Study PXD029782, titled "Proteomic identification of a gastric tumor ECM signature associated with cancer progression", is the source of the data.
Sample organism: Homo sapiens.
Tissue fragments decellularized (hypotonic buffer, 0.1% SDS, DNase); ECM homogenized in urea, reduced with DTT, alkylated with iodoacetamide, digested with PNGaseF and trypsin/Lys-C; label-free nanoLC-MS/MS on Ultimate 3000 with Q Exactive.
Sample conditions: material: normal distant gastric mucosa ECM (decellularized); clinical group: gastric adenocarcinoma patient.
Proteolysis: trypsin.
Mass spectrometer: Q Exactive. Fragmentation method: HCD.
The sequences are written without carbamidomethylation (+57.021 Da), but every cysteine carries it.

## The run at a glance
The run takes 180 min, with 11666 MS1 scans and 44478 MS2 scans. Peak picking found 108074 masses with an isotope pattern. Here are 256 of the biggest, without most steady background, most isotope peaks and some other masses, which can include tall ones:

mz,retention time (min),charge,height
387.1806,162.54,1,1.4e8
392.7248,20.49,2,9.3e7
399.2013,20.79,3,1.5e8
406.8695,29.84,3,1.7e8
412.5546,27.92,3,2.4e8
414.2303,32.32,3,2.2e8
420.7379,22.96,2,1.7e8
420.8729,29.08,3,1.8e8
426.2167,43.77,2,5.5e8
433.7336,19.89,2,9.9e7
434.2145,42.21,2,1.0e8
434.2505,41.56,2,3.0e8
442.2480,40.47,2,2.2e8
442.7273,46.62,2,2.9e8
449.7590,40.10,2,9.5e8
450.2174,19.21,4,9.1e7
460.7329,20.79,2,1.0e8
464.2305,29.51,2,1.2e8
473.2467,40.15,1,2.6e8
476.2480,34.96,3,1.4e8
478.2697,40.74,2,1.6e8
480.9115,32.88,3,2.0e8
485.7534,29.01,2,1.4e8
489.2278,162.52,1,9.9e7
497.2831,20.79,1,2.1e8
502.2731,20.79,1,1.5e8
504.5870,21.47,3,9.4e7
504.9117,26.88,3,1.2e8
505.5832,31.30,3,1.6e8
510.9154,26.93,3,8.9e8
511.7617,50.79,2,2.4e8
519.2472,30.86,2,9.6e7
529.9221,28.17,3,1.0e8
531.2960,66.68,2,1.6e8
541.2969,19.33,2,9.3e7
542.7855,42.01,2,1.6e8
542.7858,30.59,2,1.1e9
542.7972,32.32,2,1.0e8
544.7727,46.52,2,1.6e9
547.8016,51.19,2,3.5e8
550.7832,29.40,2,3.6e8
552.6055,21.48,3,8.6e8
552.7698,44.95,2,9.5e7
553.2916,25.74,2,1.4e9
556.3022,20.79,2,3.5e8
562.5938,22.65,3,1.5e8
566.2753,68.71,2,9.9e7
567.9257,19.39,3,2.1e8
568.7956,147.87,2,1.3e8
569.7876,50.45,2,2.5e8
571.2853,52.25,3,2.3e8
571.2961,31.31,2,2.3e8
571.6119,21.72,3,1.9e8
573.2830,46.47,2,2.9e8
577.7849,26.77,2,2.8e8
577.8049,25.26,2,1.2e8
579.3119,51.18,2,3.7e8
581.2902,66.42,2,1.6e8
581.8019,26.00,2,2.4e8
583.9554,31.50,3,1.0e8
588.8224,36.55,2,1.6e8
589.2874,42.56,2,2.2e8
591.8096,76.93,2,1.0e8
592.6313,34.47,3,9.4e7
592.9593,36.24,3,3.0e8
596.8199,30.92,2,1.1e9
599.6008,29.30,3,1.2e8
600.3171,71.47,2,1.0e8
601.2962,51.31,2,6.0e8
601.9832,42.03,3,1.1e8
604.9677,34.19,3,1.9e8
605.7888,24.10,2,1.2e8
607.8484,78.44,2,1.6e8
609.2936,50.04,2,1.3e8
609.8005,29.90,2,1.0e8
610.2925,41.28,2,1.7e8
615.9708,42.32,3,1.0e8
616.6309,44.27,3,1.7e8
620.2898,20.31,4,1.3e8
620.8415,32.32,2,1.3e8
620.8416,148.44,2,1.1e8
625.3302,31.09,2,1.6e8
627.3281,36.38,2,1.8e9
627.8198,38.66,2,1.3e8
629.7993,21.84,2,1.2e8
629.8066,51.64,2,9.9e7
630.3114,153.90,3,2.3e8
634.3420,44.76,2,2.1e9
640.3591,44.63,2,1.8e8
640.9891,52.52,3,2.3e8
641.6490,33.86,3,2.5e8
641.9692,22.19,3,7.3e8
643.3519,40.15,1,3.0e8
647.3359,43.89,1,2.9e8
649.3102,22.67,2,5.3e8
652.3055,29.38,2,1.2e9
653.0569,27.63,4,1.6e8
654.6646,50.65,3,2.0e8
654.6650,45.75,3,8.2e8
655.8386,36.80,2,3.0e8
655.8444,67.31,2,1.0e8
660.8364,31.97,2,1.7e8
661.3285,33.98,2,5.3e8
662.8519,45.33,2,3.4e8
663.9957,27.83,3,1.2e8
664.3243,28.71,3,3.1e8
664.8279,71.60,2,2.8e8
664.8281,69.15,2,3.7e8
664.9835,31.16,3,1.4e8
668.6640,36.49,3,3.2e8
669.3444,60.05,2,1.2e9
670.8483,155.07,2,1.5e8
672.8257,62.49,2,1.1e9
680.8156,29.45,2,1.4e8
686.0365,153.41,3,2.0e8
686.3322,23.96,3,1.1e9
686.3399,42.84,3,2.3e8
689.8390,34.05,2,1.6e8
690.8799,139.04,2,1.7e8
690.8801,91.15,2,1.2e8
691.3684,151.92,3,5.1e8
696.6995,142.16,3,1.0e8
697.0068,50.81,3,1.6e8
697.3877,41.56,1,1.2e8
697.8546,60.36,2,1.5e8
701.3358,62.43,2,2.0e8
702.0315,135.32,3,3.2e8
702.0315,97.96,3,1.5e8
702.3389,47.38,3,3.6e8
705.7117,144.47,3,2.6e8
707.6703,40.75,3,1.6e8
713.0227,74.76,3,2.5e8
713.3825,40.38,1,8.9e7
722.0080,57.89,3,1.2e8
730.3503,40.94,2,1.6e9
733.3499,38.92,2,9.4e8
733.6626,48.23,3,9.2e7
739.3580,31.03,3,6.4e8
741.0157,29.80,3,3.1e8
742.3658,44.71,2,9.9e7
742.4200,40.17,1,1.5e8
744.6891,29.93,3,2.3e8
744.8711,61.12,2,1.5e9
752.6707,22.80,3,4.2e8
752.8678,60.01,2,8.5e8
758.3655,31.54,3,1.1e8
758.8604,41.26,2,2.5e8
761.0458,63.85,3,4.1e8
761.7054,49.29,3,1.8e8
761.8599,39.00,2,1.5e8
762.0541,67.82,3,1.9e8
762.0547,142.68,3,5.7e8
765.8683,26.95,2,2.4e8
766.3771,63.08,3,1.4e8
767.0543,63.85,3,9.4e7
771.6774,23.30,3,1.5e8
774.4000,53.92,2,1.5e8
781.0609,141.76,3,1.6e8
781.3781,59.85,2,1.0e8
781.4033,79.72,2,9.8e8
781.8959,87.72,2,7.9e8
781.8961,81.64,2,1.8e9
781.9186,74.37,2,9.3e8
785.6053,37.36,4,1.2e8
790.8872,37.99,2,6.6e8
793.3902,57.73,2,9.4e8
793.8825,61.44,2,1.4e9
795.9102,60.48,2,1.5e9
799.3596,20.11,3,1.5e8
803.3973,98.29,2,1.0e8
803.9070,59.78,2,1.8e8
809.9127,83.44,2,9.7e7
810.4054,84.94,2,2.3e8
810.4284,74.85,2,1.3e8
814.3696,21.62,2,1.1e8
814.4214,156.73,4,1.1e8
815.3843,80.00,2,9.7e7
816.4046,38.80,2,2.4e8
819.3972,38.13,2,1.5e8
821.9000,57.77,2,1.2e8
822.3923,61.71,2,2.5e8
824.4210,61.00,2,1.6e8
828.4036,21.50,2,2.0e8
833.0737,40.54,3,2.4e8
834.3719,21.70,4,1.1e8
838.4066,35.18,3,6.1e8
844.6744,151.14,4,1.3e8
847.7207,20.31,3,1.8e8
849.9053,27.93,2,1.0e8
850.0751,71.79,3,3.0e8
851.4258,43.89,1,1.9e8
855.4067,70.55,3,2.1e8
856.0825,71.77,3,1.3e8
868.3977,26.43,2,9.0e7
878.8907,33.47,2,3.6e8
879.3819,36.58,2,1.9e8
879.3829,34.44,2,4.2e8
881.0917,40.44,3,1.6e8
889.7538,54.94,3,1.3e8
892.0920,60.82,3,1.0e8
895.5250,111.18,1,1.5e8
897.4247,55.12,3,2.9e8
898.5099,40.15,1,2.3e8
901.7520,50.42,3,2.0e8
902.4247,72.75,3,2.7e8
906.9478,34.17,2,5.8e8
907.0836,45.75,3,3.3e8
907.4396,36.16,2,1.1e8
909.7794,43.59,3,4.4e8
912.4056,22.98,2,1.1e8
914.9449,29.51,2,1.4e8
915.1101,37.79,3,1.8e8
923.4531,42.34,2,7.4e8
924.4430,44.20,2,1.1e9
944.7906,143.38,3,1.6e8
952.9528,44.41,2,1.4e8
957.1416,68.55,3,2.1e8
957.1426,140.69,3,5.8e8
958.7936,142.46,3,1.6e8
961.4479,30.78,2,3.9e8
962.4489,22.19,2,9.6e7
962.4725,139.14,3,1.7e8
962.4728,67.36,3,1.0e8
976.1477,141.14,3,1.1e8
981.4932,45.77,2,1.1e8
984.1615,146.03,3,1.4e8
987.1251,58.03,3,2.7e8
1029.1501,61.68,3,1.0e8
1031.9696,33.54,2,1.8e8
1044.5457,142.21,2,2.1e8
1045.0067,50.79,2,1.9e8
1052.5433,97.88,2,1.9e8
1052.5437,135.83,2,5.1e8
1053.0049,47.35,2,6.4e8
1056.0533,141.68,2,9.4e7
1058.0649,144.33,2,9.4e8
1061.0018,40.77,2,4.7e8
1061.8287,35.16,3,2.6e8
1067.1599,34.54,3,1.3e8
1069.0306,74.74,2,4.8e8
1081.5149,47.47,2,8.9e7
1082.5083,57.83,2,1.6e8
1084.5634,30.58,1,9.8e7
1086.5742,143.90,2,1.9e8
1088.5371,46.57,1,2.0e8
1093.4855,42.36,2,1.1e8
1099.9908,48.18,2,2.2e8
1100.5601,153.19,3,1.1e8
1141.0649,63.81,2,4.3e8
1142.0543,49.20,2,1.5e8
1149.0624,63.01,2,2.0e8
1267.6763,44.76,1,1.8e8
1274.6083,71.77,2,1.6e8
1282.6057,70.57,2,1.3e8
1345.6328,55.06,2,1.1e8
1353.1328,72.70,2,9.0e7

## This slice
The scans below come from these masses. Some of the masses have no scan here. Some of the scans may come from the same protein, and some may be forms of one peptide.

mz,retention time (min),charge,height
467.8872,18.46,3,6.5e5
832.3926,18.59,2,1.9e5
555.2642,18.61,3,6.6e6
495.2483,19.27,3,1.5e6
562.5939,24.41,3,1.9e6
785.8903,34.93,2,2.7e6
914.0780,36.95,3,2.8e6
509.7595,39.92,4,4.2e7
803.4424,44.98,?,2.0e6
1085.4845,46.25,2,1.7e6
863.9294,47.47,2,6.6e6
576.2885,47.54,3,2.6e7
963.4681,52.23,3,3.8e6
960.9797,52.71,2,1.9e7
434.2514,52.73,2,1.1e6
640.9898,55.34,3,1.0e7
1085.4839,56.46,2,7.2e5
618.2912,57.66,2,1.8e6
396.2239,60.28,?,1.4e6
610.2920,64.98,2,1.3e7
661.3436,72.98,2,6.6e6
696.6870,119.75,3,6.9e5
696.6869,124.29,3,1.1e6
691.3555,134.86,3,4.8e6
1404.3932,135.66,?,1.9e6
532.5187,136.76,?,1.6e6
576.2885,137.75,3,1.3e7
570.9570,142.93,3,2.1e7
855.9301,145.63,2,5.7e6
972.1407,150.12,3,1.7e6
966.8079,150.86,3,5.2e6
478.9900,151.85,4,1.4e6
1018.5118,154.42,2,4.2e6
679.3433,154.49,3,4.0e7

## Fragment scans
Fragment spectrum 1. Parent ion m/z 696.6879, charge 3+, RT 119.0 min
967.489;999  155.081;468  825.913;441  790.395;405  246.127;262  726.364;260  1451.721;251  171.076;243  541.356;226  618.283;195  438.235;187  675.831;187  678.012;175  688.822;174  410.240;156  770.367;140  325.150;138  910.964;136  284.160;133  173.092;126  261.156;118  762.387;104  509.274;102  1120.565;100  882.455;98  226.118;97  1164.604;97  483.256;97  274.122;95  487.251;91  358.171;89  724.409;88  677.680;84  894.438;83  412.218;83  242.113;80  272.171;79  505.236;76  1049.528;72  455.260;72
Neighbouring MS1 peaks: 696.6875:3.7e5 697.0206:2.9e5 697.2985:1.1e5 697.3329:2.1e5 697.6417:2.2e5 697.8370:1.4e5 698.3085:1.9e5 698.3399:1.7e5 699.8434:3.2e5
Best candidate: GPP[Oxidation]GLAGAP[Oxidation]GLRGGAGP[Oxidation]P[Oxidation]GPEGGK
Probability correct: 35%
Could also be: another sequence or form (prob. 65%)
Ion assignments:
967.489 → y22++
155.081 → b2
825.913 → y19++
790.395 → y18++
726.364 → y16++
1451.721 → y16
171.076 → int P[Oxidation]G
438.235 → b5
678.012 → y23+++ M+1
410.240 → a5
770.367 → y8
325.150 → b4
910.964 → y21++
284.160 → int P[Oxidation]GL
261.156 → y3
509.274 → b6
882.455 → y20++
483.256 → int P[Oxidation]GLAGA
487.251 → y5
677.680 → y23+++
412.218 → int P[Oxidation]GLAG
242.113 → int GAP[Oxidation]

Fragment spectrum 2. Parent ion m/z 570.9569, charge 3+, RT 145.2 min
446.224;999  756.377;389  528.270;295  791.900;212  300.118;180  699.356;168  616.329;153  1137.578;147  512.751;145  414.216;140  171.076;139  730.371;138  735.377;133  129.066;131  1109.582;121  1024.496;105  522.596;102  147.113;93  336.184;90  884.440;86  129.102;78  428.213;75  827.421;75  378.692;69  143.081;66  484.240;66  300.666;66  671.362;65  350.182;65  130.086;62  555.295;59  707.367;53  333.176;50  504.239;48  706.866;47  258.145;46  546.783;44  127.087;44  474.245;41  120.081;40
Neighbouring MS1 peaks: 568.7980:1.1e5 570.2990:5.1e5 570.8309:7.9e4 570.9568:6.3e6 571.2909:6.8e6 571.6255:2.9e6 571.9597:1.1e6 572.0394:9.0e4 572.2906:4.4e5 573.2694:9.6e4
Best candidate: GAP[Oxidation]GFRGPAGPNGIP[Oxidation]GEK
Probability correct: 90%
Ion assignments:
446.224 → y4
756.377 → b8
528.270 → y16+++
791.900 → y16++
300.118 → int P[Oxidation]GE
616.329 → y6
171.076 → int P[Oxidation]G
730.371 → y7
735.377 → y15++
129.066 → b2
147.113 → y1
884.440 → b10
129.102 → y1-H2O
428.213 → y4-H2O
827.421 → b9
378.692 → b8++
143.081 → int P[Oxidation]G-CO
130.086 → y1-NH3
707.367 → y14++ M+1
333.176 → y3
706.866 → y14++
258.145 → y2-H2O
474.245 → int P[Oxidation]GFR
120.081 → immonium F

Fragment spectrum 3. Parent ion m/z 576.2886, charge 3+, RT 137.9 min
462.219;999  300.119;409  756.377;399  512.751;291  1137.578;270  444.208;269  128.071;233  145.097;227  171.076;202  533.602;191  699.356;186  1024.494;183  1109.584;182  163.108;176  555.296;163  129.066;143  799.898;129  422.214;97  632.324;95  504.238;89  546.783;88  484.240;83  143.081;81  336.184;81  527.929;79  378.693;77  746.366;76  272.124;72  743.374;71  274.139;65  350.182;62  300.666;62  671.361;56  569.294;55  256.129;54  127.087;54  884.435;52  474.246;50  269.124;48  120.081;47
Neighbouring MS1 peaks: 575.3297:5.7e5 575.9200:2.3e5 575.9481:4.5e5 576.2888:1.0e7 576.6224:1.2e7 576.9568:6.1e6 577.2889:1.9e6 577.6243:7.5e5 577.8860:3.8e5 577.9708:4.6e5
Best candidate: none found

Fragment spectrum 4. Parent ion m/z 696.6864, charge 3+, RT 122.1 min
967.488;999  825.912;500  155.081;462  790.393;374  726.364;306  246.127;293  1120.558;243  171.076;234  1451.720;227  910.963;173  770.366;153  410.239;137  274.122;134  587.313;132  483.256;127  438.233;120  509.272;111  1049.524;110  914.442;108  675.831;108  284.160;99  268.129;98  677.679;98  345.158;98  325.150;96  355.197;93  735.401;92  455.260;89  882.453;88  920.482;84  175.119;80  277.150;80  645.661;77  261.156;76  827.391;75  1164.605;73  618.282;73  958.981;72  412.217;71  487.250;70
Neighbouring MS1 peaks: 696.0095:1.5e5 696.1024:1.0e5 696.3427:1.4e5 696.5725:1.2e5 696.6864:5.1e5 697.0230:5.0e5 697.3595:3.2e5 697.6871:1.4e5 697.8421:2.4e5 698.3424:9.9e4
Best candidate: GPP[Oxidation]GLAGAP[Oxidation]GLRGGAGP[Oxidation]P[Oxidation]GPEGGK
Probability correct: 35%
Could also be: another sequence or form (prob. 65%)
Ion assignments:
967.488 → y22++
825.912 → y19++
155.081 → b2
790.393 → y18++
726.364 → y16++
171.076 → int P[Oxidation]G
1451.720 → y16
910.963 → y21++
770.366 → y8
410.239 → a5
483.256 → int P[Oxidation]GLAGA
438.233 → b5
509.272 → b6
284.160 → int P[Oxidation]GL
268.129 → b3
677.679 → y23+++
325.150 → b4
355.197 → int P[Oxidation]GLA
882.453 → y20++
920.482 → b11
261.156 → y3
827.391 → y9
958.981 → y22-NH3++
412.217 → int P[Oxidation]GLAG
487.250 → y5

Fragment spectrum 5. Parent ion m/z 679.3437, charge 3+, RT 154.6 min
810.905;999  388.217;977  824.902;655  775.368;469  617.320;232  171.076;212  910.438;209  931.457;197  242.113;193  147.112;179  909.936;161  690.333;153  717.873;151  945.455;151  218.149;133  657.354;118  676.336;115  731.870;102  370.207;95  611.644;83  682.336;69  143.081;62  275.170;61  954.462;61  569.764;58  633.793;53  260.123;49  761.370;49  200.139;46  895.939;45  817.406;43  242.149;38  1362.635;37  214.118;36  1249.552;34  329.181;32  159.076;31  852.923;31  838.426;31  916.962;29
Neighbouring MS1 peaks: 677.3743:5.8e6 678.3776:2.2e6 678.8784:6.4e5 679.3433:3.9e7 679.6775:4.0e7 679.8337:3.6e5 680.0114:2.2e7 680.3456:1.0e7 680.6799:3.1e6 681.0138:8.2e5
Best candidate: GEP[Oxidation]GPRGERGEAGIP[Oxidation]GVP[Oxidation]GAK
Probability correct: 35%
Could also be: another sequence or form (prob. 65%)
Ion assignments:
388.217 → y4
824.902 → b17++
775.368 → b16++
617.320 → y19+++
171.076 → int P[Oxidation]G
910.438 → b19++ M+1
242.113 → int P[Oxidation]GA
147.112 → y1
909.936 → b19++
690.333 → b14++
945.455 → b20++
218.149 → y2
657.354 → y7
370.207 → y4-H2O
143.081 → int P[Oxidation]G-CO
275.170 → y3
569.764 → b11++
633.793 → b13++
200.139 → y2-H2O
242.149 → int AGI
1362.635 → b14-NH3
1249.552 → b13-NH3
329.181 → y7++
159.076 → a2
916.962 → y19-NH3++

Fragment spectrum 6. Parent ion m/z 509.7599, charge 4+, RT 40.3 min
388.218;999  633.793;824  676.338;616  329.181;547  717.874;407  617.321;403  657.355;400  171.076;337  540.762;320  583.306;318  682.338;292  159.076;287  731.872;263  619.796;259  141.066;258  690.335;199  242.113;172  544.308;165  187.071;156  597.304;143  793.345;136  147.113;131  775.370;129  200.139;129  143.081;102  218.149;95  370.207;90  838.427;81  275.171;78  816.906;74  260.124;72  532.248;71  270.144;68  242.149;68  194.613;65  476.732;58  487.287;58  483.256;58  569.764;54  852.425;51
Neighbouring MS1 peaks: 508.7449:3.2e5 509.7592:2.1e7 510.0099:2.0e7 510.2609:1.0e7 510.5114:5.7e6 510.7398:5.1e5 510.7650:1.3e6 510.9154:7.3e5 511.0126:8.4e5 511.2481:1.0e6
Best candidate: GEP[Oxidation]GPRGERGEAGIP[Oxidation]GVP[Oxidation]GAK
Probability correct: 70%
Could also be: another sequence or form (prob. 30%)
Ion assignments:
388.218 → y4
633.793 → b13++
329.181 → y7++
617.321 → y19+++
657.355 → y7
171.076 → int P[Oxidation]G
159.076 → a2
690.335 → b14++
242.113 → int P[Oxidation]GA
544.308 → y6
187.071 → b2
147.113 → y1
775.370 → b16++
200.139 → y2-H2O
143.081 → int P[Oxidation]G-CO
218.149 → y2
370.207 → y4-H2O
275.171 → y3
270.144 → int P[Oxidation]GV
242.149 → int AGI
194.613 → y4++
476.732 → b9++
487.287 → y5
569.764 → b11++

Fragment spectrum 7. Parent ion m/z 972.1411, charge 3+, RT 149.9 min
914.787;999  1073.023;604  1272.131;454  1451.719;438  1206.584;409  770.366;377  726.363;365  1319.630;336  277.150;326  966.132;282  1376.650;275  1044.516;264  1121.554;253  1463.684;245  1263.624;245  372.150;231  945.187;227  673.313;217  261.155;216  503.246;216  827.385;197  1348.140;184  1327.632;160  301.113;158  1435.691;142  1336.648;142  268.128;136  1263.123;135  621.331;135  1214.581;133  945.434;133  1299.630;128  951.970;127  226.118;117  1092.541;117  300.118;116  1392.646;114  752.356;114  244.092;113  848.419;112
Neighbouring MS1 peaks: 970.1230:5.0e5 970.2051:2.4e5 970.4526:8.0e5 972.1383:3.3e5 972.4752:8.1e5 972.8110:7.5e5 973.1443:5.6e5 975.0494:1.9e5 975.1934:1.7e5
Best candidate: no reliable match

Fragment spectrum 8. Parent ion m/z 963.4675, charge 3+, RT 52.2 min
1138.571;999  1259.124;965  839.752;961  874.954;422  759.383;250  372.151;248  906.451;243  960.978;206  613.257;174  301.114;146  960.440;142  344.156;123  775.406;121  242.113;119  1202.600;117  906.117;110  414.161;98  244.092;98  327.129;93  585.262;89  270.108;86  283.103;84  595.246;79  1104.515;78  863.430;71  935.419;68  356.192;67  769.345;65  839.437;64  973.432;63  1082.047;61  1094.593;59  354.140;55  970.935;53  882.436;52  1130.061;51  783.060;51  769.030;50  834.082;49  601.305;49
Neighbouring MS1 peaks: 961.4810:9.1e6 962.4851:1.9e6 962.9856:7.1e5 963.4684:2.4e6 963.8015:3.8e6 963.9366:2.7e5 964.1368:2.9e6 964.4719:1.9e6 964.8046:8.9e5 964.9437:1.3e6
Best candidate: GDAGAP[Oxidation]GAP[Oxidation]GGKGDAGAP[Oxidation]GERGPP[Oxidation]GLAGAP[Oxidation]GLR
Probability correct: 35%
Could also be: another sequence or form (prob. 65%)
Ion assignments:
1138.571 → y25++
1259.124 → y28++
874.954 → y19++
372.151 → b5
906.451 → y31+++ M+1
960.978 → y21++
613.257 → b8
301.114 → b4
344.156 → a5
775.406 → y16++
242.113 → int GAP[Oxidation]
1202.600 → y27++
906.117 → y31+++
244.092 → b3
585.262 → a8
283.103 → b4-H2O
595.246 → b8-H2O
356.192 → int P[Oxidation]GGK
839.437 → y18++
1082.047 → y24++
1094.593 → y12
354.140 → b5-H2O
882.436 → y30+++
1130.061 → y25-NH3++

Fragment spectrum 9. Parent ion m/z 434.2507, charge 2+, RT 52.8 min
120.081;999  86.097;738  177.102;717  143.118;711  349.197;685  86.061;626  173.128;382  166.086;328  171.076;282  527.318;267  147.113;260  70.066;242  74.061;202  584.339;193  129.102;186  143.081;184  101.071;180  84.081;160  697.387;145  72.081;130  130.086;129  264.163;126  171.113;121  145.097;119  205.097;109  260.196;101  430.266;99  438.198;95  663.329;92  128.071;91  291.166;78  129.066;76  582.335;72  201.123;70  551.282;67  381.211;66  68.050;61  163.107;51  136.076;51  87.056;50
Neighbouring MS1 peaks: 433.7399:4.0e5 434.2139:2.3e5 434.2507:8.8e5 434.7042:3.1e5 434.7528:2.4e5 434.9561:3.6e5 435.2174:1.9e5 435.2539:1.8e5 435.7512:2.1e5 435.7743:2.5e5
Best candidate: GLP[Oxidation]GPP[Oxidation]GIK
Probability correct: 85%
Could also be: another sequence or form (prob. 15%)
Ion assignments:
86.097 → immonium L/I
143.118 → a2
349.197 → y7++
171.076 → int P[Oxidation]G
527.318 → y5
147.113 → y1
70.066 → immonium P
584.339 → y6
129.102 → y1-H2O
143.081 → int P[Oxidation]G-CO
84.081 → immonium K-NH3
697.387 → y7
130.086 → y1-NH3
264.163 → y5++
171.113 → b2
260.196 → y2
430.266 → y4
438.198 → int P[Oxidation]GPP[Oxidation]G
551.282 → b6
381.211 → int LP[Oxidation]GP

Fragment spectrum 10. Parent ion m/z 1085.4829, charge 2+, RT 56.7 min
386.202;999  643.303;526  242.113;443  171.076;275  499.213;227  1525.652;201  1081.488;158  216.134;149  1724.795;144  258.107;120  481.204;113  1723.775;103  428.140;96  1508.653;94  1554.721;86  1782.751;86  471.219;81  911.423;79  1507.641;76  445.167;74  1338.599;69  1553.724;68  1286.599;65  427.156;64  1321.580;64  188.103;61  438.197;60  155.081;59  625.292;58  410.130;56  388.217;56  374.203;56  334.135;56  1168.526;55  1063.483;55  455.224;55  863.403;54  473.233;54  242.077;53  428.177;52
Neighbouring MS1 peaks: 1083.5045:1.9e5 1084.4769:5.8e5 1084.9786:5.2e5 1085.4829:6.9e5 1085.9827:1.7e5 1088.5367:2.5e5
Best candidate: GSDGQP[Oxidation]GPP[Oxidation]GPP[Oxidation]GTAGFP[Oxidation]GSP[Oxidation]GAK
Probability correct: 15%
Could also be: GSDGQPGPP[Oxidation]GP[Oxidation]P[Oxidation]GTAGFP[Oxidation]GSP[Oxidation]GAK (prob. 10%); another sequence or form (prob. 75%)
Same sequence; the site is what is uncertain.
Ion assignments for the first candidate:
1525.652 → b17
428.140 → b5-NH3
1508.653 → b17-H2O M+1
1782.751 → b20
1507.641 → b17-H2O
445.167 → b5
427.156 → b5-H2O
388.217 → y4
863.403 → y19++
242.077 → b3-H2O

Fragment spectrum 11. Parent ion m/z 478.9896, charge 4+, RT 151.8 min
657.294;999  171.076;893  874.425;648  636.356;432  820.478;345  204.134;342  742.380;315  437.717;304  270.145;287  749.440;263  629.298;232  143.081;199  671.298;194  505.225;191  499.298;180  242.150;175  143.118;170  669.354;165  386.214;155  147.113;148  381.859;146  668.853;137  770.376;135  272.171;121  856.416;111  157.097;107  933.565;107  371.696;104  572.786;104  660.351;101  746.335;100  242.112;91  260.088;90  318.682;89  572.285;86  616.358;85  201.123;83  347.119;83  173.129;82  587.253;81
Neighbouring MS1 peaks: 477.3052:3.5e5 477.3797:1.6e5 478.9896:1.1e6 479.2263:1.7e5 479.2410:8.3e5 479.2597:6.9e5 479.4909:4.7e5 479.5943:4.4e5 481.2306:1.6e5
Best candidate: GERGEAGIP[Oxidation]GVP[Oxidation]GAKGEDGK
Probability correct: 40%
Could also be: another sequence or form (prob. 60%)
Ion assignments:
657.294 → b7
874.425 → y9
204.134 → y2
742.380 → a8
437.717 → y9++
270.145 → int P[Oxidation]GV
629.298 → a7
505.225 → y5
242.150 → int AGI
147.113 → y1
381.859 → y12+++
770.376 → b8
856.416 → y9-H2O
572.786 → y12++ M+1
242.112 → int P[Oxidation]GA
572.285 → y12++

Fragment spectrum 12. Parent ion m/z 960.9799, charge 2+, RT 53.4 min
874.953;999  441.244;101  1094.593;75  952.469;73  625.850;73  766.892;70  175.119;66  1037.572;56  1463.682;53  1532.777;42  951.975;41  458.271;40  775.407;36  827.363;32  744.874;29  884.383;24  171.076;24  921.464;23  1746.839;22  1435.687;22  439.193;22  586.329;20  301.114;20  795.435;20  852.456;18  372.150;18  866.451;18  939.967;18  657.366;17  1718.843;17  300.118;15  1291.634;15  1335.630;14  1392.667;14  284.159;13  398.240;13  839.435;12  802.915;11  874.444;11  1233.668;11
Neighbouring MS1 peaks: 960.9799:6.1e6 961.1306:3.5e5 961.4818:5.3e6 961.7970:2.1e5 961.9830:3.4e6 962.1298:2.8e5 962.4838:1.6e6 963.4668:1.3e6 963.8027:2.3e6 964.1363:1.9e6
Best candidate: GDAGAP[Oxidation]GERGPP[Oxidation]GLAGAP[Oxidation]GLR
Probability correct: 65%
Could also be: another sequence or form (prob. 35%)
Ion assignments:
874.953 → y19++
441.244 → y4-NH3
1094.593 → y12
952.469 → parent-NH3++
625.850 → y13++
766.892 → y16-NH3++
175.119 → y1
1037.572 → y11
1463.682 → b17
1532.777 → y16-NH3
951.975 → parent-H2O++
458.271 → y4
775.407 → y16++
827.363 → b9
884.383 → b10
171.076 → int P[Oxidation]G
1746.839 → b20
1435.687 → a17
586.329 → y6
301.114 → b4
372.150 → b5
657.366 → y7
1718.843 → a20
300.118 → int P[Oxidation]GE
1335.630 → b15
284.159 → int P[Oxidation]GL
839.435 → y18++
1233.668 → y13-NH3

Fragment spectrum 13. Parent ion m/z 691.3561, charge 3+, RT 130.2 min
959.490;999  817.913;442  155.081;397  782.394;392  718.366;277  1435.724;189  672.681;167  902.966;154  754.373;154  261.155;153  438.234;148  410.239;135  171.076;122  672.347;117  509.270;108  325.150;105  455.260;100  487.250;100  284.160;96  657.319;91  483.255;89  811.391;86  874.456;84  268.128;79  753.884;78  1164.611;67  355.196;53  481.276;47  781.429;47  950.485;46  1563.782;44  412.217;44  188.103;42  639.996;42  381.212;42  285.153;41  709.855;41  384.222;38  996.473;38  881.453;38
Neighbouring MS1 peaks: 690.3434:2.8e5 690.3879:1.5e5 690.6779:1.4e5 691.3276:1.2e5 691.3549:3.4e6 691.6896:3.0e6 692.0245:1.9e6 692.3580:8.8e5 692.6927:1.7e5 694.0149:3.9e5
Best candidate: GPP[Oxidation]GLAGAP[Oxidation]GLRGGAGPP[Oxidation]GPEGGK
Probability correct: 75%
Could also be: another sequence or form (prob. 25%)
Ion assignments:
959.490 → y22++
817.913 → y19++
155.081 → b2
782.394 → y18++
718.366 → y16++
1435.724 → y16
672.681 → y23+++ M+1
902.966 → y21++
754.373 → y8
261.155 → y3
438.234 → b5
410.239 → a5
171.076 → int P[Oxidation]G
672.347 → y23+++
509.270 → b6
325.150 → b4
487.250 → y5
284.160 → int P[Oxidation]GL
657.319 → y7
483.255 → int P[Oxidation]GLAGA
811.391 → y9
874.456 → y20++
268.128 → b3
753.884 → y17++
355.196 → int P[Oxidation]GLA
481.276 → a6
950.485 → y22-H2O++
1563.782 → y18
412.217 → int P[Oxidation]GLAG
639.996 → y22+++
381.212 → int PP[Oxidation]GL
709.855 → y16-NH3++
996.473 → y12

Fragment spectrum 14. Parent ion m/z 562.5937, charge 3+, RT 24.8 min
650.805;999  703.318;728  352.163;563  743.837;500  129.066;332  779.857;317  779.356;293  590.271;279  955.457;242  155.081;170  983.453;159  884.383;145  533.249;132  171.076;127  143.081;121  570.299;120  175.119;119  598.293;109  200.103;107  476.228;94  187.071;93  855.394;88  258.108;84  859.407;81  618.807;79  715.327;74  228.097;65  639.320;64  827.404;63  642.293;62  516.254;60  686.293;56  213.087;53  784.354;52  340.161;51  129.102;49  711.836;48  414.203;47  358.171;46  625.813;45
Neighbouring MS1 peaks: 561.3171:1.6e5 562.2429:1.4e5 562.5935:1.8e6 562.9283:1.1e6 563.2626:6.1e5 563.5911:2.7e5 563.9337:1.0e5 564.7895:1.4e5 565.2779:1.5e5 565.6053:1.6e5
Best candidate: GAAGEP[Oxidation]GRDGVP[Oxidation]GGP[Oxidation]GMR
Probability correct: 65%
Could also be: GAAGEP[Oxidation]GRDGVP[Oxidation]GGPGM[Oxidation]R (prob. 5%); another sequence or form (prob. 30%)
Same sequence; the site is what is uncertain.
Ion assignments for the first candidate:
650.805 → y13++
703.318 → y7
352.163 → y7++
743.837 → y15++
129.066 → b2
779.857 → y16++ M+1
779.356 → y16++
590.271 → y6
955.457 → a11
983.453 → b11
884.383 → b10
533.249 → y5
171.076 → int P[Oxidation]G
143.081 → int AA
175.119 → y1
598.293 → int P[Oxidation]GRDGV
200.103 → b3
476.228 → y4
187.071 → int GE
258.108 → int AGE
859.407 → y9
715.327 → y14++
228.097 → int P[Oxidation]GG
642.293 → y13-NH3++
686.293 → y7-NH3

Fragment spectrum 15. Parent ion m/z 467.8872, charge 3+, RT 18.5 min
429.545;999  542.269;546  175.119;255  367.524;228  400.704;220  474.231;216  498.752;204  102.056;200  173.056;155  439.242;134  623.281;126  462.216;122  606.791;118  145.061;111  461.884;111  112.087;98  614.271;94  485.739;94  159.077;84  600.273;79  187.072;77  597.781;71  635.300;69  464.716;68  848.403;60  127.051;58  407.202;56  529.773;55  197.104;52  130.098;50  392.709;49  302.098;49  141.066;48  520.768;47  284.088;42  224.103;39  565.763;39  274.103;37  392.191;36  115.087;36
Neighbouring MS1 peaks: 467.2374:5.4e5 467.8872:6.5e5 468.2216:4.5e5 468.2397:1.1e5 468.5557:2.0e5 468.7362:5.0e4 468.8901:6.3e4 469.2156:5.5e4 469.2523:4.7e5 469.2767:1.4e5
Best candidate: DGESGRP[Oxidation]GRP[Oxidation]GER
Probability correct: 35%
Could also be: another sequence or form (prob. 65%)
Ion assignments:
429.545 → y12+++
542.269 → y10-NH3++
175.119 → y1
367.524 → y10+++
400.704 → y7++
474.231 → y4
498.752 → y9-NH3++
102.056 → immonium E
173.056 → b2
462.216 → parent-NH3+++
606.791 → y11-NH3++
145.061 → a2
461.884 → parent-H2O+++
112.087 → immonium R-NH3
614.271 → b12++
159.077 → int GE-CO
187.072 → int GE
635.300 → y12-NH3++
464.716 → b9++
302.098 → b3
284.088 → b3-H2O
274.103 → a3
392.191 → y7-NH3++

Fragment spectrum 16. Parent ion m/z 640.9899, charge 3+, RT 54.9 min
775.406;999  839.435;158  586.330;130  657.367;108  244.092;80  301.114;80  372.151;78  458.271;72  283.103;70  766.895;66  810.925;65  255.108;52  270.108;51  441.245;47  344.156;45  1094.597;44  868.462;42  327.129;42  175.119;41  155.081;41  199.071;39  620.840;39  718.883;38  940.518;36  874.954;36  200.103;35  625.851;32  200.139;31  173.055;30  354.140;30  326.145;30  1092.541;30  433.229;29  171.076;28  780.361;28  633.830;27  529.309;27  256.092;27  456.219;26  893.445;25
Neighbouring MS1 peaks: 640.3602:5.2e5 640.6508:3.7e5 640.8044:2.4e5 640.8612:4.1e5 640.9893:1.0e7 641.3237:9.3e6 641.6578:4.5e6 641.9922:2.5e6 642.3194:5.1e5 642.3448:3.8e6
Best candidate: GDAGAP[Oxidation]GERGPP[Oxidation]GLAGAP[Oxidation]GLR
Probability correct: 75%
Could also be: another sequence or form (prob. 25%)
Ion assignments:
775.406 → y16++
839.435 → y18++
586.330 → y6
657.367 → y7
244.092 → b3
301.114 → b4
372.151 → b5
458.271 → y4
283.103 → b4-H2O
766.895 → y16-NH3++
810.925 → y17++
441.245 → y4-NH3
344.156 → a5
1094.597 → y12
175.119 → y1
155.081 → int GP
718.883 → y15++
940.518 → y10
874.954 → y19++
200.103 → int AGA
625.851 → y13++
173.055 → b2
354.140 → b5-H2O
171.076 → int P[Oxidation]G
780.361 → b18-NH3++
529.309 → y5
456.219 → int P[Oxidation]GER

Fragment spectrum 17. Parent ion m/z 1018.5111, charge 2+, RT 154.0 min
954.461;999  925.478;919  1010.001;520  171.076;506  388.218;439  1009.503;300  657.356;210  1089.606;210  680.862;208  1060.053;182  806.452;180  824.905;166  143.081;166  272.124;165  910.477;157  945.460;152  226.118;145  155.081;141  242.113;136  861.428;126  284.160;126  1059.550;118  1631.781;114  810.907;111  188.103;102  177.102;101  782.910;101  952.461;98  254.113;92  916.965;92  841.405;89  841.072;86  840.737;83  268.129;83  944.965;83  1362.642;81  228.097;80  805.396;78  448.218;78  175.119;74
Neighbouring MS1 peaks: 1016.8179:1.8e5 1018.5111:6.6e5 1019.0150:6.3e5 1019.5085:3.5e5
Best candidate: GEP[Oxidation]GPRGERGEAGIP[Oxidation]GVP[Oxidation]GAK
Probability correct: 35%
Could also be: another sequence or form (prob. 65%)
Ion assignments:
925.478 → y19++
1010.001 → parent-NH3++
171.076 → int P[Oxidation]G
388.218 → y4
1009.503 → parent-H2O++
657.356 → y7
824.905 → b17++
143.081 → int P[Oxidation]G-CO
272.124 → a3
945.460 → b20++
155.081 → int GP
242.113 → int P[Oxidation]GA
284.160 → int GIP[Oxidation]
1631.781 → b17-NH3
782.910 → y16-H2O++
952.461 → b9
916.965 → y19-NH3++
268.129 → int P[Oxidation]GP
1362.642 → b14-NH3

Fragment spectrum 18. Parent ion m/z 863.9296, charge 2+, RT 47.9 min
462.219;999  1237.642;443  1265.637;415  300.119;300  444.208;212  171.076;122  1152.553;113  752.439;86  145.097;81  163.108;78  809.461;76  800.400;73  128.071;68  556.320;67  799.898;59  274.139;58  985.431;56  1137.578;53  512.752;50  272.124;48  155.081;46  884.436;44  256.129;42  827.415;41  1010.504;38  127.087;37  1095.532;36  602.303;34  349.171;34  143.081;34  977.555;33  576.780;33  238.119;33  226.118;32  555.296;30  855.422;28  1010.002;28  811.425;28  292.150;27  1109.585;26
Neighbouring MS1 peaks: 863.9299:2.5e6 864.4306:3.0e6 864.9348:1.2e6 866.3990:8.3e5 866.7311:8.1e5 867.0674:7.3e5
Best candidate: no reliable match

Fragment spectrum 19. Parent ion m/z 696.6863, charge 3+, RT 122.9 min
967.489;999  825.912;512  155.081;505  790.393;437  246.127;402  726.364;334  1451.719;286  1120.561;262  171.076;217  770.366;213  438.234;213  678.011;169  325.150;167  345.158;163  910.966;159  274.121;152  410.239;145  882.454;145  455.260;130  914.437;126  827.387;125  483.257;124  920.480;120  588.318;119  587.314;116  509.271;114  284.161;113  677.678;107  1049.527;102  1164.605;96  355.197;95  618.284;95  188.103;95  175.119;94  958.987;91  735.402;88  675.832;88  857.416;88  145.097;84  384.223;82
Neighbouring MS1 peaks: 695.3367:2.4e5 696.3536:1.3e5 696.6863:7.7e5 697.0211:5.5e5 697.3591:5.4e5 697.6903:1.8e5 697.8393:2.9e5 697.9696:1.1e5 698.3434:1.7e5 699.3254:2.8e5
Best candidate: GPP[Oxidation]GLAGAP[Oxidation]GLRGGAGPP[Oxidation]GP[Oxidation]EGGK
Probability correct: 20%
Could also be: GPP[Oxidation]GLAGAP[Oxidation]GLRGGAGP[Oxidation]P[Oxidation]GPEGGK (prob. 20%); another sequence or form (prob. 60%)
Same sequence; the site is what is uncertain.
Ion assignments for the first candidate:
967.489 → y22++
825.912 → y19++
155.081 → b2
790.393 → y18++
726.364 → y16++
1451.719 → y16
171.076 → int P[Oxidation]G
770.366 → y8
438.234 → b5
678.011 → y23+++ M+1
325.150 → b4
910.966 → y21++
410.239 → a5
882.454 → y20++
827.387 → y9
483.257 → int P[Oxidation]GLAGA
920.480 → b11
509.271 → b6
284.161 → int P[Oxidation]GL
677.678 → y23+++
355.197 → int P[Oxidation]GLA

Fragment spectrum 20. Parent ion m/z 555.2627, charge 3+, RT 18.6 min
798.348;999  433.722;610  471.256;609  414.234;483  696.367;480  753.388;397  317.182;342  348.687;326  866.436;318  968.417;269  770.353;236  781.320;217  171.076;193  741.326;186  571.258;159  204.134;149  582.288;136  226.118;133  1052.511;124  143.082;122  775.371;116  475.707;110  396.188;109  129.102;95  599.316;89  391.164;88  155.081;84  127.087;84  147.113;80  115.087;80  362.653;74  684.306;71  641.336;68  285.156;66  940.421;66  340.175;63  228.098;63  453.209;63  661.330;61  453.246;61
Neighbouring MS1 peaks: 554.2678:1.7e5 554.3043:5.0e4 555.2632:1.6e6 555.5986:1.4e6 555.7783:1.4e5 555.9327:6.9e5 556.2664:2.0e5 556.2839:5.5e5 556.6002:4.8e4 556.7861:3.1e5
Best candidate: NGERGGP[Oxidation]GGP[Oxidation]GPQGPP[Oxidation]GK
Probability correct: 90%
Ion assignments:
798.348 → b9
433.722 → y9++
471.256 → y5
414.234 → y4
696.367 → y7
753.388 → y8
317.182 → y3
348.687 → y7++
866.436 → y9
968.417 → b11
770.353 → a9
781.320 → b9-NH3
171.076 → int GP[Oxidation]
741.326 → b8
571.258 → b6
204.134 → y2
582.288 → y6-NH3
226.118 → int PQ
143.082 → int GP[Oxidation]-CO
775.371 → y17++
475.707 → b11-H2O++
396.188 → int P[Oxidation]GPQ
129.102 → y1-H2O
599.316 → y6
391.164 → b9-NH3++
155.081 → int GP
127.087 → int GP-CO
147.113 → y1
362.653 → b8-NH3++
684.306 → b7
940.421 → a11
340.175 → y7-NH3++
228.098 → int GGP[Oxidation]
453.209 → int P[Oxidation]GPQG

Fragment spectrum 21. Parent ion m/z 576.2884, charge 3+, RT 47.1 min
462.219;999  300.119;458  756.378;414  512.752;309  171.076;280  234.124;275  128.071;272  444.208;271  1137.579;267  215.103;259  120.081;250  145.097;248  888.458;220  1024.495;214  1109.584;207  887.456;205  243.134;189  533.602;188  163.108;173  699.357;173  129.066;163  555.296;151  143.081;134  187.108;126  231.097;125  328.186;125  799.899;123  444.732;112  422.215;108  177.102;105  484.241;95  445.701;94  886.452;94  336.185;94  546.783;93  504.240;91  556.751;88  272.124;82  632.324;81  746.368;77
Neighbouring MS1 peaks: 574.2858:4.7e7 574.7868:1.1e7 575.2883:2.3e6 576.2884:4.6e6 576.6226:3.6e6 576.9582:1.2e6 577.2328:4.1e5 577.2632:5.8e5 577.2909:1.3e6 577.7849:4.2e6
Best candidate: unknown

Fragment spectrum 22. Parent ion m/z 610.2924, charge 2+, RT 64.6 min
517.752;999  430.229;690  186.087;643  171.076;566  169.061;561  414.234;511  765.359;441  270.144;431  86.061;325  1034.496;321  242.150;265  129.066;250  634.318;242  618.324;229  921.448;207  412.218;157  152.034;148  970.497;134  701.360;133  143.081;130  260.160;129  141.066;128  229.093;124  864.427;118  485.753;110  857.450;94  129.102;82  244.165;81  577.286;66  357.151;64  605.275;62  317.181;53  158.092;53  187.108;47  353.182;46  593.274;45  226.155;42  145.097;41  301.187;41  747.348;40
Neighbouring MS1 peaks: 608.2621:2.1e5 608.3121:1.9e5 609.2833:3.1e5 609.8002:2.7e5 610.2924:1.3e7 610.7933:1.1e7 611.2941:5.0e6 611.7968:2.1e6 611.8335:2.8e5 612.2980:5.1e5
Best candidate: GQP[Oxidation]GVMGFP[Oxidation]GP[Oxidation]K
Probability correct: 65%
Could also be: GQP[Oxidation]GVM[Oxidation]GFP[Oxidation]GPK (prob. 5%); another sequence or form (prob. 30%)
Same sequence; the site is what is uncertain.
Ion assignments for the first candidate:
517.752 → y10++
430.229 → y4
186.087 → b2
171.076 → int P[Oxidation]G
169.061 → b2-NH3
765.359 → y7
270.144 → int P[Oxidation]GV
1034.496 → y10
242.150 → y2-H2O
634.318 → y6
921.448 → y9
412.218 → y4-H2O
143.081 → int P[Oxidation]G-CO
260.160 → y2
864.427 → y8
129.102 → y1-H2O
605.275 → int P[Oxidation]GVMGF
317.181 → y3
158.092 → a2

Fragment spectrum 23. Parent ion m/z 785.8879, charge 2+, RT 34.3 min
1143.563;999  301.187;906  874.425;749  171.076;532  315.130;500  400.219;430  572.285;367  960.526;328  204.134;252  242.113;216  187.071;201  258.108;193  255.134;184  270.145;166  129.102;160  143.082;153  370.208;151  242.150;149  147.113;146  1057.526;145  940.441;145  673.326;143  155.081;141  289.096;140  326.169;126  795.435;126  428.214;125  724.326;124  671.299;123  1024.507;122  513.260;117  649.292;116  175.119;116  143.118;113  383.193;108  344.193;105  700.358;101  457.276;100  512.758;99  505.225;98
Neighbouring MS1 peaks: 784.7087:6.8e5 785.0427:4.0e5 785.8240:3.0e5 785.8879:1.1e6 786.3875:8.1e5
Best candidate: GEAGIP[Oxidation]GVP[Oxidation]GAKGEDGK
Probability correct: 70%
Could also be: another sequence or form (prob. 30%)
Ion assignments:
1143.563 → y12
874.425 → y9
315.130 → b4
400.219 → a5
572.285 → y12++
204.134 → y2
242.113 → int P[Oxidation]GA
187.071 → b2
258.108 → b3
270.145 → int P[Oxidation]GV
129.102 → y1-H2O
370.208 → int P[Oxidation]GAK
242.150 → int AGI
147.113 → y1
428.214 → b5
383.193 → int P[Oxidation]GVP[Oxidation]
505.225 → y5

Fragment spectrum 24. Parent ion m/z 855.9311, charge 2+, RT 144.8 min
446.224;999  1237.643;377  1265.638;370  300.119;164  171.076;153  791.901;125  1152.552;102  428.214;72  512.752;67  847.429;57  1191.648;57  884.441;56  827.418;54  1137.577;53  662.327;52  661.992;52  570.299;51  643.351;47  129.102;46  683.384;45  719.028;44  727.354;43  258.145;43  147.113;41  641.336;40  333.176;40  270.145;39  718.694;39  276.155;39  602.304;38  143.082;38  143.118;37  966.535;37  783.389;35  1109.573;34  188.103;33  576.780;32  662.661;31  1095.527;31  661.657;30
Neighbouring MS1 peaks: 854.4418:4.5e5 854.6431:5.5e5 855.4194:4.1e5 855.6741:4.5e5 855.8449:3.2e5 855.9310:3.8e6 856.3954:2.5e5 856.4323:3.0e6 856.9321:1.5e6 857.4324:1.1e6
The same neutral mass and time as scan 2, whose b9, b10, y3, y4 and y16++ are here too. So this is probably the same peptide, although on its own this scan gives no match.
Best candidate: no confident match

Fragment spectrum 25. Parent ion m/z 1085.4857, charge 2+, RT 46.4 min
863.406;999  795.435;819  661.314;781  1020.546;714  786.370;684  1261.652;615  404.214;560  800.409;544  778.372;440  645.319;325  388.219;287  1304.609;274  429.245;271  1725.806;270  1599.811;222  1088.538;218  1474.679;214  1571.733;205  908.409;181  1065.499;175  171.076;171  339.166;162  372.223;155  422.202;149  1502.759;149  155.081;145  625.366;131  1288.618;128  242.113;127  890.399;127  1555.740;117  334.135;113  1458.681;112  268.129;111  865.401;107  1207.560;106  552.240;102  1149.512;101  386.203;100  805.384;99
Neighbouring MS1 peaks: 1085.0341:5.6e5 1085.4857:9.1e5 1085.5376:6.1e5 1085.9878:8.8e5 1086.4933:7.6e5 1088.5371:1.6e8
Best candidate: none found

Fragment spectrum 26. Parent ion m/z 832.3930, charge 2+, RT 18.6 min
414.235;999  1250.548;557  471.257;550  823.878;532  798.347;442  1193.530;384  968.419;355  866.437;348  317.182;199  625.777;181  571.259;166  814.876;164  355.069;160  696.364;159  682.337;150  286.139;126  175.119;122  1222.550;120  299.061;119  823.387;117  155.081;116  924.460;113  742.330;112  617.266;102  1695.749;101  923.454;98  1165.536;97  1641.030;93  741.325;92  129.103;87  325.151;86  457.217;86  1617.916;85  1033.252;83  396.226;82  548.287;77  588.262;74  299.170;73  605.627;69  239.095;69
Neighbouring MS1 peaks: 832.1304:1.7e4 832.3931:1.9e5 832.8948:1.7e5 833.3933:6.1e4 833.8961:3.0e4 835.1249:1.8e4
Same neutral mass as scan 20, in a different charge state and at about the same time. Recurring here: that scan's b8, b9, b11, y3, y4, y5, y7 and y9.
Best candidate: NGERGGP[Oxidation]GGP[Oxidation]GPQGPP[Oxidation]GK
Probability correct: 75%
Could also be: another sequence or form (prob. 25%)
Ion assignments:
414.235 → y4
1250.548 → b14
471.257 → y5
823.878 → parent-NH3++
798.347 → b9
1193.530 → b13
968.419 → b11
866.437 → y9
317.182 → y3
625.777 → b14++
571.259 → b6
696.364 → y7
682.337 → y15++
1222.550 → a14
823.387 → parent-H2O++
155.081 → int GP
924.460 → y10 M+1
617.266 → b14-NH3++
923.454 → y10
1165.536 → a13
741.325 → b8
129.103 → y1-H2O
325.151 → int GP[Oxidation]GP
457.217 → b4
396.226 → y4-H2O
588.262 → b13-H2O++
299.170 → y3-H2O

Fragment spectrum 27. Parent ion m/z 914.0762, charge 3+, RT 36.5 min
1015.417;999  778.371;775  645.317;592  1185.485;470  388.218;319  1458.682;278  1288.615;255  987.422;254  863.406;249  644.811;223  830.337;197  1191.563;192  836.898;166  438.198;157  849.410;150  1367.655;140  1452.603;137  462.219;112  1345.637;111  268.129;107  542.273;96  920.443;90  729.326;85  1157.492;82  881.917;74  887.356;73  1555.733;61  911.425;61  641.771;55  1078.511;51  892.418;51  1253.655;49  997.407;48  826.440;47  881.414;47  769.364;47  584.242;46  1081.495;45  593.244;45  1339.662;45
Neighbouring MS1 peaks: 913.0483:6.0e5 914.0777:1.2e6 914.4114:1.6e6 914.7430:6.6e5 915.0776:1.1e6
Best candidate: GNDGARGSDGQP[Oxidation]GPP[Oxidation]GPP[Oxidation]GTAGFP[Oxidation]GSP[Oxidation]GAK
Probability correct: 40%
Could also be: another sequence or form (prob. 60%)
Ion assignments:
1015.417 → b11
778.371 → y17++
645.317 → y7
1185.485 → b13
388.218 → y4
1458.682 → y16
1288.615 → y14
987.422 → a11
863.406 → y19++
644.811 → y14++
830.337 → b9
1191.563 → y13
438.198 → int P[Oxidation]GPP[Oxidation]G
849.410 → y9
1452.603 → b16
1345.637 → y15
268.129 → int P[Oxidation]GP
920.443 → y10
1157.492 → a13
887.356 → b10
1555.733 → y17
641.771 → b14++
1078.511 → y12
997.407 → b11-H2O
769.364 → y17-H2O++
584.242 → b13-H2O++
593.244 → b13++

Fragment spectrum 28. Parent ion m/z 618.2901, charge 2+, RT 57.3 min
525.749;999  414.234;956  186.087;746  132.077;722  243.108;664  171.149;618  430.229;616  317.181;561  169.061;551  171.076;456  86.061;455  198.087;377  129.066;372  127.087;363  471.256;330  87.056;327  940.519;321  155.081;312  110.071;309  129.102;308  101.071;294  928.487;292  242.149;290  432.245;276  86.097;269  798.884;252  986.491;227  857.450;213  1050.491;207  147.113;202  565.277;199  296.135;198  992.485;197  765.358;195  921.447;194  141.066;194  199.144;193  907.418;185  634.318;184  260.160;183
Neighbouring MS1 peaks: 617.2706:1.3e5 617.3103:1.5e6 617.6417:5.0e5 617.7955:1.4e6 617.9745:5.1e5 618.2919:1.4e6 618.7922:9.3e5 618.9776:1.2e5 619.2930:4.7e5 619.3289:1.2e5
Best candidate: GQP[Oxidation]GVM[Oxidation]GFP[Oxidation]GP[Oxidation]K
Probability correct: 70%
Could also be: another sequence or form (prob. 30%)
Ion assignments:
525.749 → y10++
186.087 → b2
430.229 → y4
317.181 → y3
169.061 → b2-NH3
129.102 → y1-H2O
101.071 → immonium Q
242.149 → y2-H2O
986.491 → y10-CH4SO
1050.491 → y10
147.113 → y1
634.318 → y6
260.160 → y2

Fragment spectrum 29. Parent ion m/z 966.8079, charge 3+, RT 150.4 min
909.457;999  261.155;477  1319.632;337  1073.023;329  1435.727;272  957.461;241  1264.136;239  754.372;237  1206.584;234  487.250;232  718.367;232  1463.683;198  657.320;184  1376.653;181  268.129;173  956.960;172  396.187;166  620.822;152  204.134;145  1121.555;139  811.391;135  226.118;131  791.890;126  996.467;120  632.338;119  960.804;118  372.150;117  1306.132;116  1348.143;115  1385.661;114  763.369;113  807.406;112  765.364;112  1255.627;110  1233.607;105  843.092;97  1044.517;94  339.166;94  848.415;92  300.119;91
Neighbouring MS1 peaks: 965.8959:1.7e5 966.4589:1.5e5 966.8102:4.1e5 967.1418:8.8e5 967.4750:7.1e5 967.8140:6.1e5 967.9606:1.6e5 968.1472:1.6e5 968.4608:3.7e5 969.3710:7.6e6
Best candidate: GDAGAP[Oxidation]GERGPP[Oxidation]GLAGAP[Oxidation]GLRGGAGPP[Oxidation]GPEGGK
Probability correct: 35%
Could also be: another sequence or form (prob. 65%)
Ion assignments:
909.457 → y31+++
261.155 → y3
1319.632 → b30++
1073.023 → b25++
1435.727 → y16
1264.136 → y28++
754.372 → y8
1206.584 → b28++
487.250 → y5
718.367 → y16++
1463.683 → b17
657.320 → y7
1376.653 → b32++
268.129 → int GPP[Oxidation]
204.134 → y2
1121.555 → b26++
811.391 → y9
226.118 → int AGP
996.467 → y12
960.804 → parent-H2O+++
372.150 → b5
1348.143 → b31++
1255.627 → y28-NH3++
1044.517 → b24++
339.166 → int AGPP[Oxidation]
300.119 → int P[Oxidation]GE

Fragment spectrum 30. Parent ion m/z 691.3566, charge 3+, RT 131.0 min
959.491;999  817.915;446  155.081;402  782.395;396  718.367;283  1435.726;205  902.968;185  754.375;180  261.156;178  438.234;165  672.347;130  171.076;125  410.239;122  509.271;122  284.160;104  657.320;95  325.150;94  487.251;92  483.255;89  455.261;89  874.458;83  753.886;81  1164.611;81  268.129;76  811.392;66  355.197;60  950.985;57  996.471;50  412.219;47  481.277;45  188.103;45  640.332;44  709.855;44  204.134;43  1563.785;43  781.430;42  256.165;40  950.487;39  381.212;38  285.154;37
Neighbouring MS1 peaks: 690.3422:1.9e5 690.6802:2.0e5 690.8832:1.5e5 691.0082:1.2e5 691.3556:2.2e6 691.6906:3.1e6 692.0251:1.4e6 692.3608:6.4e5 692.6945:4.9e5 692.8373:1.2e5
Best candidate: GPP[Oxidation]GLAGAP[Oxidation]GLRGGAGPP[Oxidation]GPEGGK
Probability correct: 75%
Could also be: another sequence or form (prob. 25%)
Ion assignments:
959.491 → y22++
817.915 → y19++
155.081 → b2
782.395 → y18++
718.367 → y16++
1435.726 → y16
902.968 → y21++
754.375 → y8
261.156 → y3
438.234 → b5
672.347 → y23+++
171.076 → int P[Oxidation]G
410.239 → a5
509.271 → b6
284.160 → int P[Oxidation]GL
657.320 → y7
325.150 → b4
487.251 → y5
483.255 → int P[Oxidation]GLAGA
874.458 → y20++
753.886 → y17++
268.129 → b3
811.392 → y9
355.197 → int P[Oxidation]GLA
950.985 → y22-NH3++
996.471 → y12
412.219 → int P[Oxidation]GLAG
481.277 → a6
709.855 → y16-NH3++
204.134 → y2
1563.785 → y18
950.487 → y22-H2O++
381.212 → int PP[Oxidation]GL

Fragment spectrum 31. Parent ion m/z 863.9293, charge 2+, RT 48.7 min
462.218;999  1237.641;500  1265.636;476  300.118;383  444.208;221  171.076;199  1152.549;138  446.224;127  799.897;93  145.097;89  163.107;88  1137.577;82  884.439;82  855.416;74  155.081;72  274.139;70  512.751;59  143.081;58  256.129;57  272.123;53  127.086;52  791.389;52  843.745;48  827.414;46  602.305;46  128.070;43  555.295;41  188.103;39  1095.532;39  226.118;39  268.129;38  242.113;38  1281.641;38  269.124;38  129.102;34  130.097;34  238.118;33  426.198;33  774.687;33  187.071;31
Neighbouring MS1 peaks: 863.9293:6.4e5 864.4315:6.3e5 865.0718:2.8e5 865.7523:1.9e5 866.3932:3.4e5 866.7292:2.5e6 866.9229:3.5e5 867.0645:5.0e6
Best candidate: no reliable match

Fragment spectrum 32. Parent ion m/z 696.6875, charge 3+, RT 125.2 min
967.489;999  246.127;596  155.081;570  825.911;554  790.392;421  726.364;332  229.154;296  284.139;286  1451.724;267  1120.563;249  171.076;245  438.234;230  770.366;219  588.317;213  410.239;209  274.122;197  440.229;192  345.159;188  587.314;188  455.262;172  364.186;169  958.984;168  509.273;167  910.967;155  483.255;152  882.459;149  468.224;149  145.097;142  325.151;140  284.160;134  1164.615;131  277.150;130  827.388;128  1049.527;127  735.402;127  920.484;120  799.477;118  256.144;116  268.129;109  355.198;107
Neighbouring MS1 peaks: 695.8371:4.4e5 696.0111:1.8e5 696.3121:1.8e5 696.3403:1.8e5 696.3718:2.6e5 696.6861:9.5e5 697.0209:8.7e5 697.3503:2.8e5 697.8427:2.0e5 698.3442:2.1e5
Best candidate: GPP[Oxidation]GLAGAP[Oxidation]GLRGGAGPP[Oxidation]GP[Oxidation]EGGK
Probability correct: 20%
Could also be: GPP[Oxidation]GLAGAP[Oxidation]GLRGGAGP[Oxidation]P[Oxidation]GPEGGK (prob. 20%); another sequence or form (prob. 60%)
Same sequence; the site is what is uncertain.
Ion assignments for the first candidate:
967.489 → y22++
155.081 → b2
825.911 → y19++
790.392 → y18++
726.364 → y16++
1451.724 → y16
171.076 → int P[Oxidation]G
438.234 → b5
770.366 → y8
410.239 → a5
958.984 → y22-NH3++
509.273 → b6
910.967 → y21++
483.255 → int P[Oxidation]GLAGA
882.459 → y20++
325.151 → b4
284.160 → int P[Oxidation]GL
827.388 → y9
920.484 → b11
268.129 → b3
355.198 → int P[Oxidation]GLA

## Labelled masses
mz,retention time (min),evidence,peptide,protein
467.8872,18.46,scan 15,DGESGRP[Oxidation]GRP[Oxidation]GER (only a guess),"COL3A1, if the peptide is right"
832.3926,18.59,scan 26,NGERGGP[Oxidation]GGP[Oxidation]GPQGPP[Oxidation]GK (uncertain),"COL3A1, if the peptide is right"
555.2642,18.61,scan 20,NGERGGP[Oxidation]GGP[Oxidation]GPQGPP[Oxidation]GK,COL3A1
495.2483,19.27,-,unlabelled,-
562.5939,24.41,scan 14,GAAGEP[Oxidation]GRDGVP[Oxidation]GGP[Oxidation]GMR (uncertain),"COL3A1, if the peptide is right"
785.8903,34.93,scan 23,GEAGIP[Oxidation]GVP[Oxidation]GAKGEDGK (uncertain),"COL3A1, if the peptide is right"
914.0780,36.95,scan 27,GNDGARGSDGQP[Oxidation]GPP[Oxidation]GPP[Oxidation]GTAGFP[Oxidation]GSP[Oxidation]GAK (only a guess),"COL3A1, if the peptide is right"
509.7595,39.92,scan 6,GEP[Oxidation]GPRGERGEAGIP[Oxidation]GVP[Oxidation]GAK (uncertain),"COL3A1, if the peptide is right"
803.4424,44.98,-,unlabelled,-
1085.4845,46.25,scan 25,unlabelled,-
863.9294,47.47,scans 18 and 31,unlabelled,-
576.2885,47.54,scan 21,unlabelled,-
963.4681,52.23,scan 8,GDAGAP[Oxidation]GAP[Oxidation]GGKGDAGAP[Oxidation]GERGPP[Oxidation]GLAGAP[Oxidation]GLR (only a guess),"COL3A1, if the peptide is right"
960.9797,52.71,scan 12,GDAGAP[Oxidation]GERGPP[Oxidation]GLAGAP[Oxidation]GLR (uncertain),"COL3A1, if the peptide is right"
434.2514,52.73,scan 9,GLP[Oxidation]GPP[Oxidation]GIK,COL3A1 (or a close relative)
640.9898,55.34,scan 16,GDAGAP[Oxidation]GERGPP[Oxidation]GLAGAP[Oxidation]GLR (uncertain),"COL3A1, if the peptide is right"
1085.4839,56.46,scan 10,GSDGQP[Oxidation]GPP[Oxidation]GPP[Oxidation]GTAGFP[Oxidation]GSP[Oxidation]GAK (only a guess),"COL3A1, if the peptide is right"
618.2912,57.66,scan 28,GQP[Oxidation]GVM[Oxidation]GFP[Oxidation]GP[Oxidation]K (uncertain),"COL3A1 (or a close relative), if the peptide is right"
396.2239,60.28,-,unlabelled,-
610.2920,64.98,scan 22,GQP[Oxidation]GVMGFP[Oxidation]GP[Oxidation]K (uncertain),"COL3A1 (or a close relative), if the peptide is right"
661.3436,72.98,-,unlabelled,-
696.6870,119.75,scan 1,GPP[Oxidation]GLAGAP[Oxidation]GLRGGAGP[Oxidation]P[Oxidation]GPEGGK (only a guess),"COL3A1, if the peptide is right"
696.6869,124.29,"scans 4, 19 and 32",GPP[Oxidation]GLAGAP[Oxidation]GLRGGAGP[Oxidation]P[Oxidation]GPEGGK (only a guess),"COL3A1, if the peptide is right"
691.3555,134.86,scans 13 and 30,GPP[Oxidation]GLAGAP[Oxidation]GLRGGAGPP[Oxidation]GPEGGK (uncertain),"COL3A1, if the peptide is right"
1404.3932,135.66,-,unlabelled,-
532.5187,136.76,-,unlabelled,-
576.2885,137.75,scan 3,unlabelled,-
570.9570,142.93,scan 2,GAP[Oxidation]GFRGPAGPNGIP[Oxidation]GEK,COL3A1
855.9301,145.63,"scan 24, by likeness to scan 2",GAP[Oxidation]GFRGPAGPNGIP[Oxidation]GEK,COL3A1
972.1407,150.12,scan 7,unlabelled,-
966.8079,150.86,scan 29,GDAGAP[Oxidation]GERGPP[Oxidation]GLAGAP[Oxidation]GLRGGAGPP[Oxidation]GPEGGK (only a guess),"COL3A1, if the peptide is right"
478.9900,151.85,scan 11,GERGEAGIP[Oxidation]GVP[Oxidation]GAKGEDGK (only a guess),"COL3A1, if the peptide is right"
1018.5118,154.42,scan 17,GEP[Oxidation]GPRGERGEAGIP[Oxidation]GVP[Oxidation]GAK (only a guess),"COL3A1, if the peptide is right"
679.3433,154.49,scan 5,GEP[Oxidation]GPRGERGEAGIP[Oxidation]GVP[Oxidation]GAK (only a guess),"COL3A1, if the peptide is right"

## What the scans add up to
- Scans 2, 9 and 20: 3 peptides of Collagen alpha-1(III) chain (COL3A1, P02461). These scans cover residues 243-251, 486-503 and 593-610 of its 1466 residues. 1 of the peptides could also come from a close relative. Scans 1, 4, 5, 6, 8, 10, 11, 12, 13, 14, 15, 16, 17, 19, 22, 23, 26, 27, 28, 29, 30 and 32 may belong here too.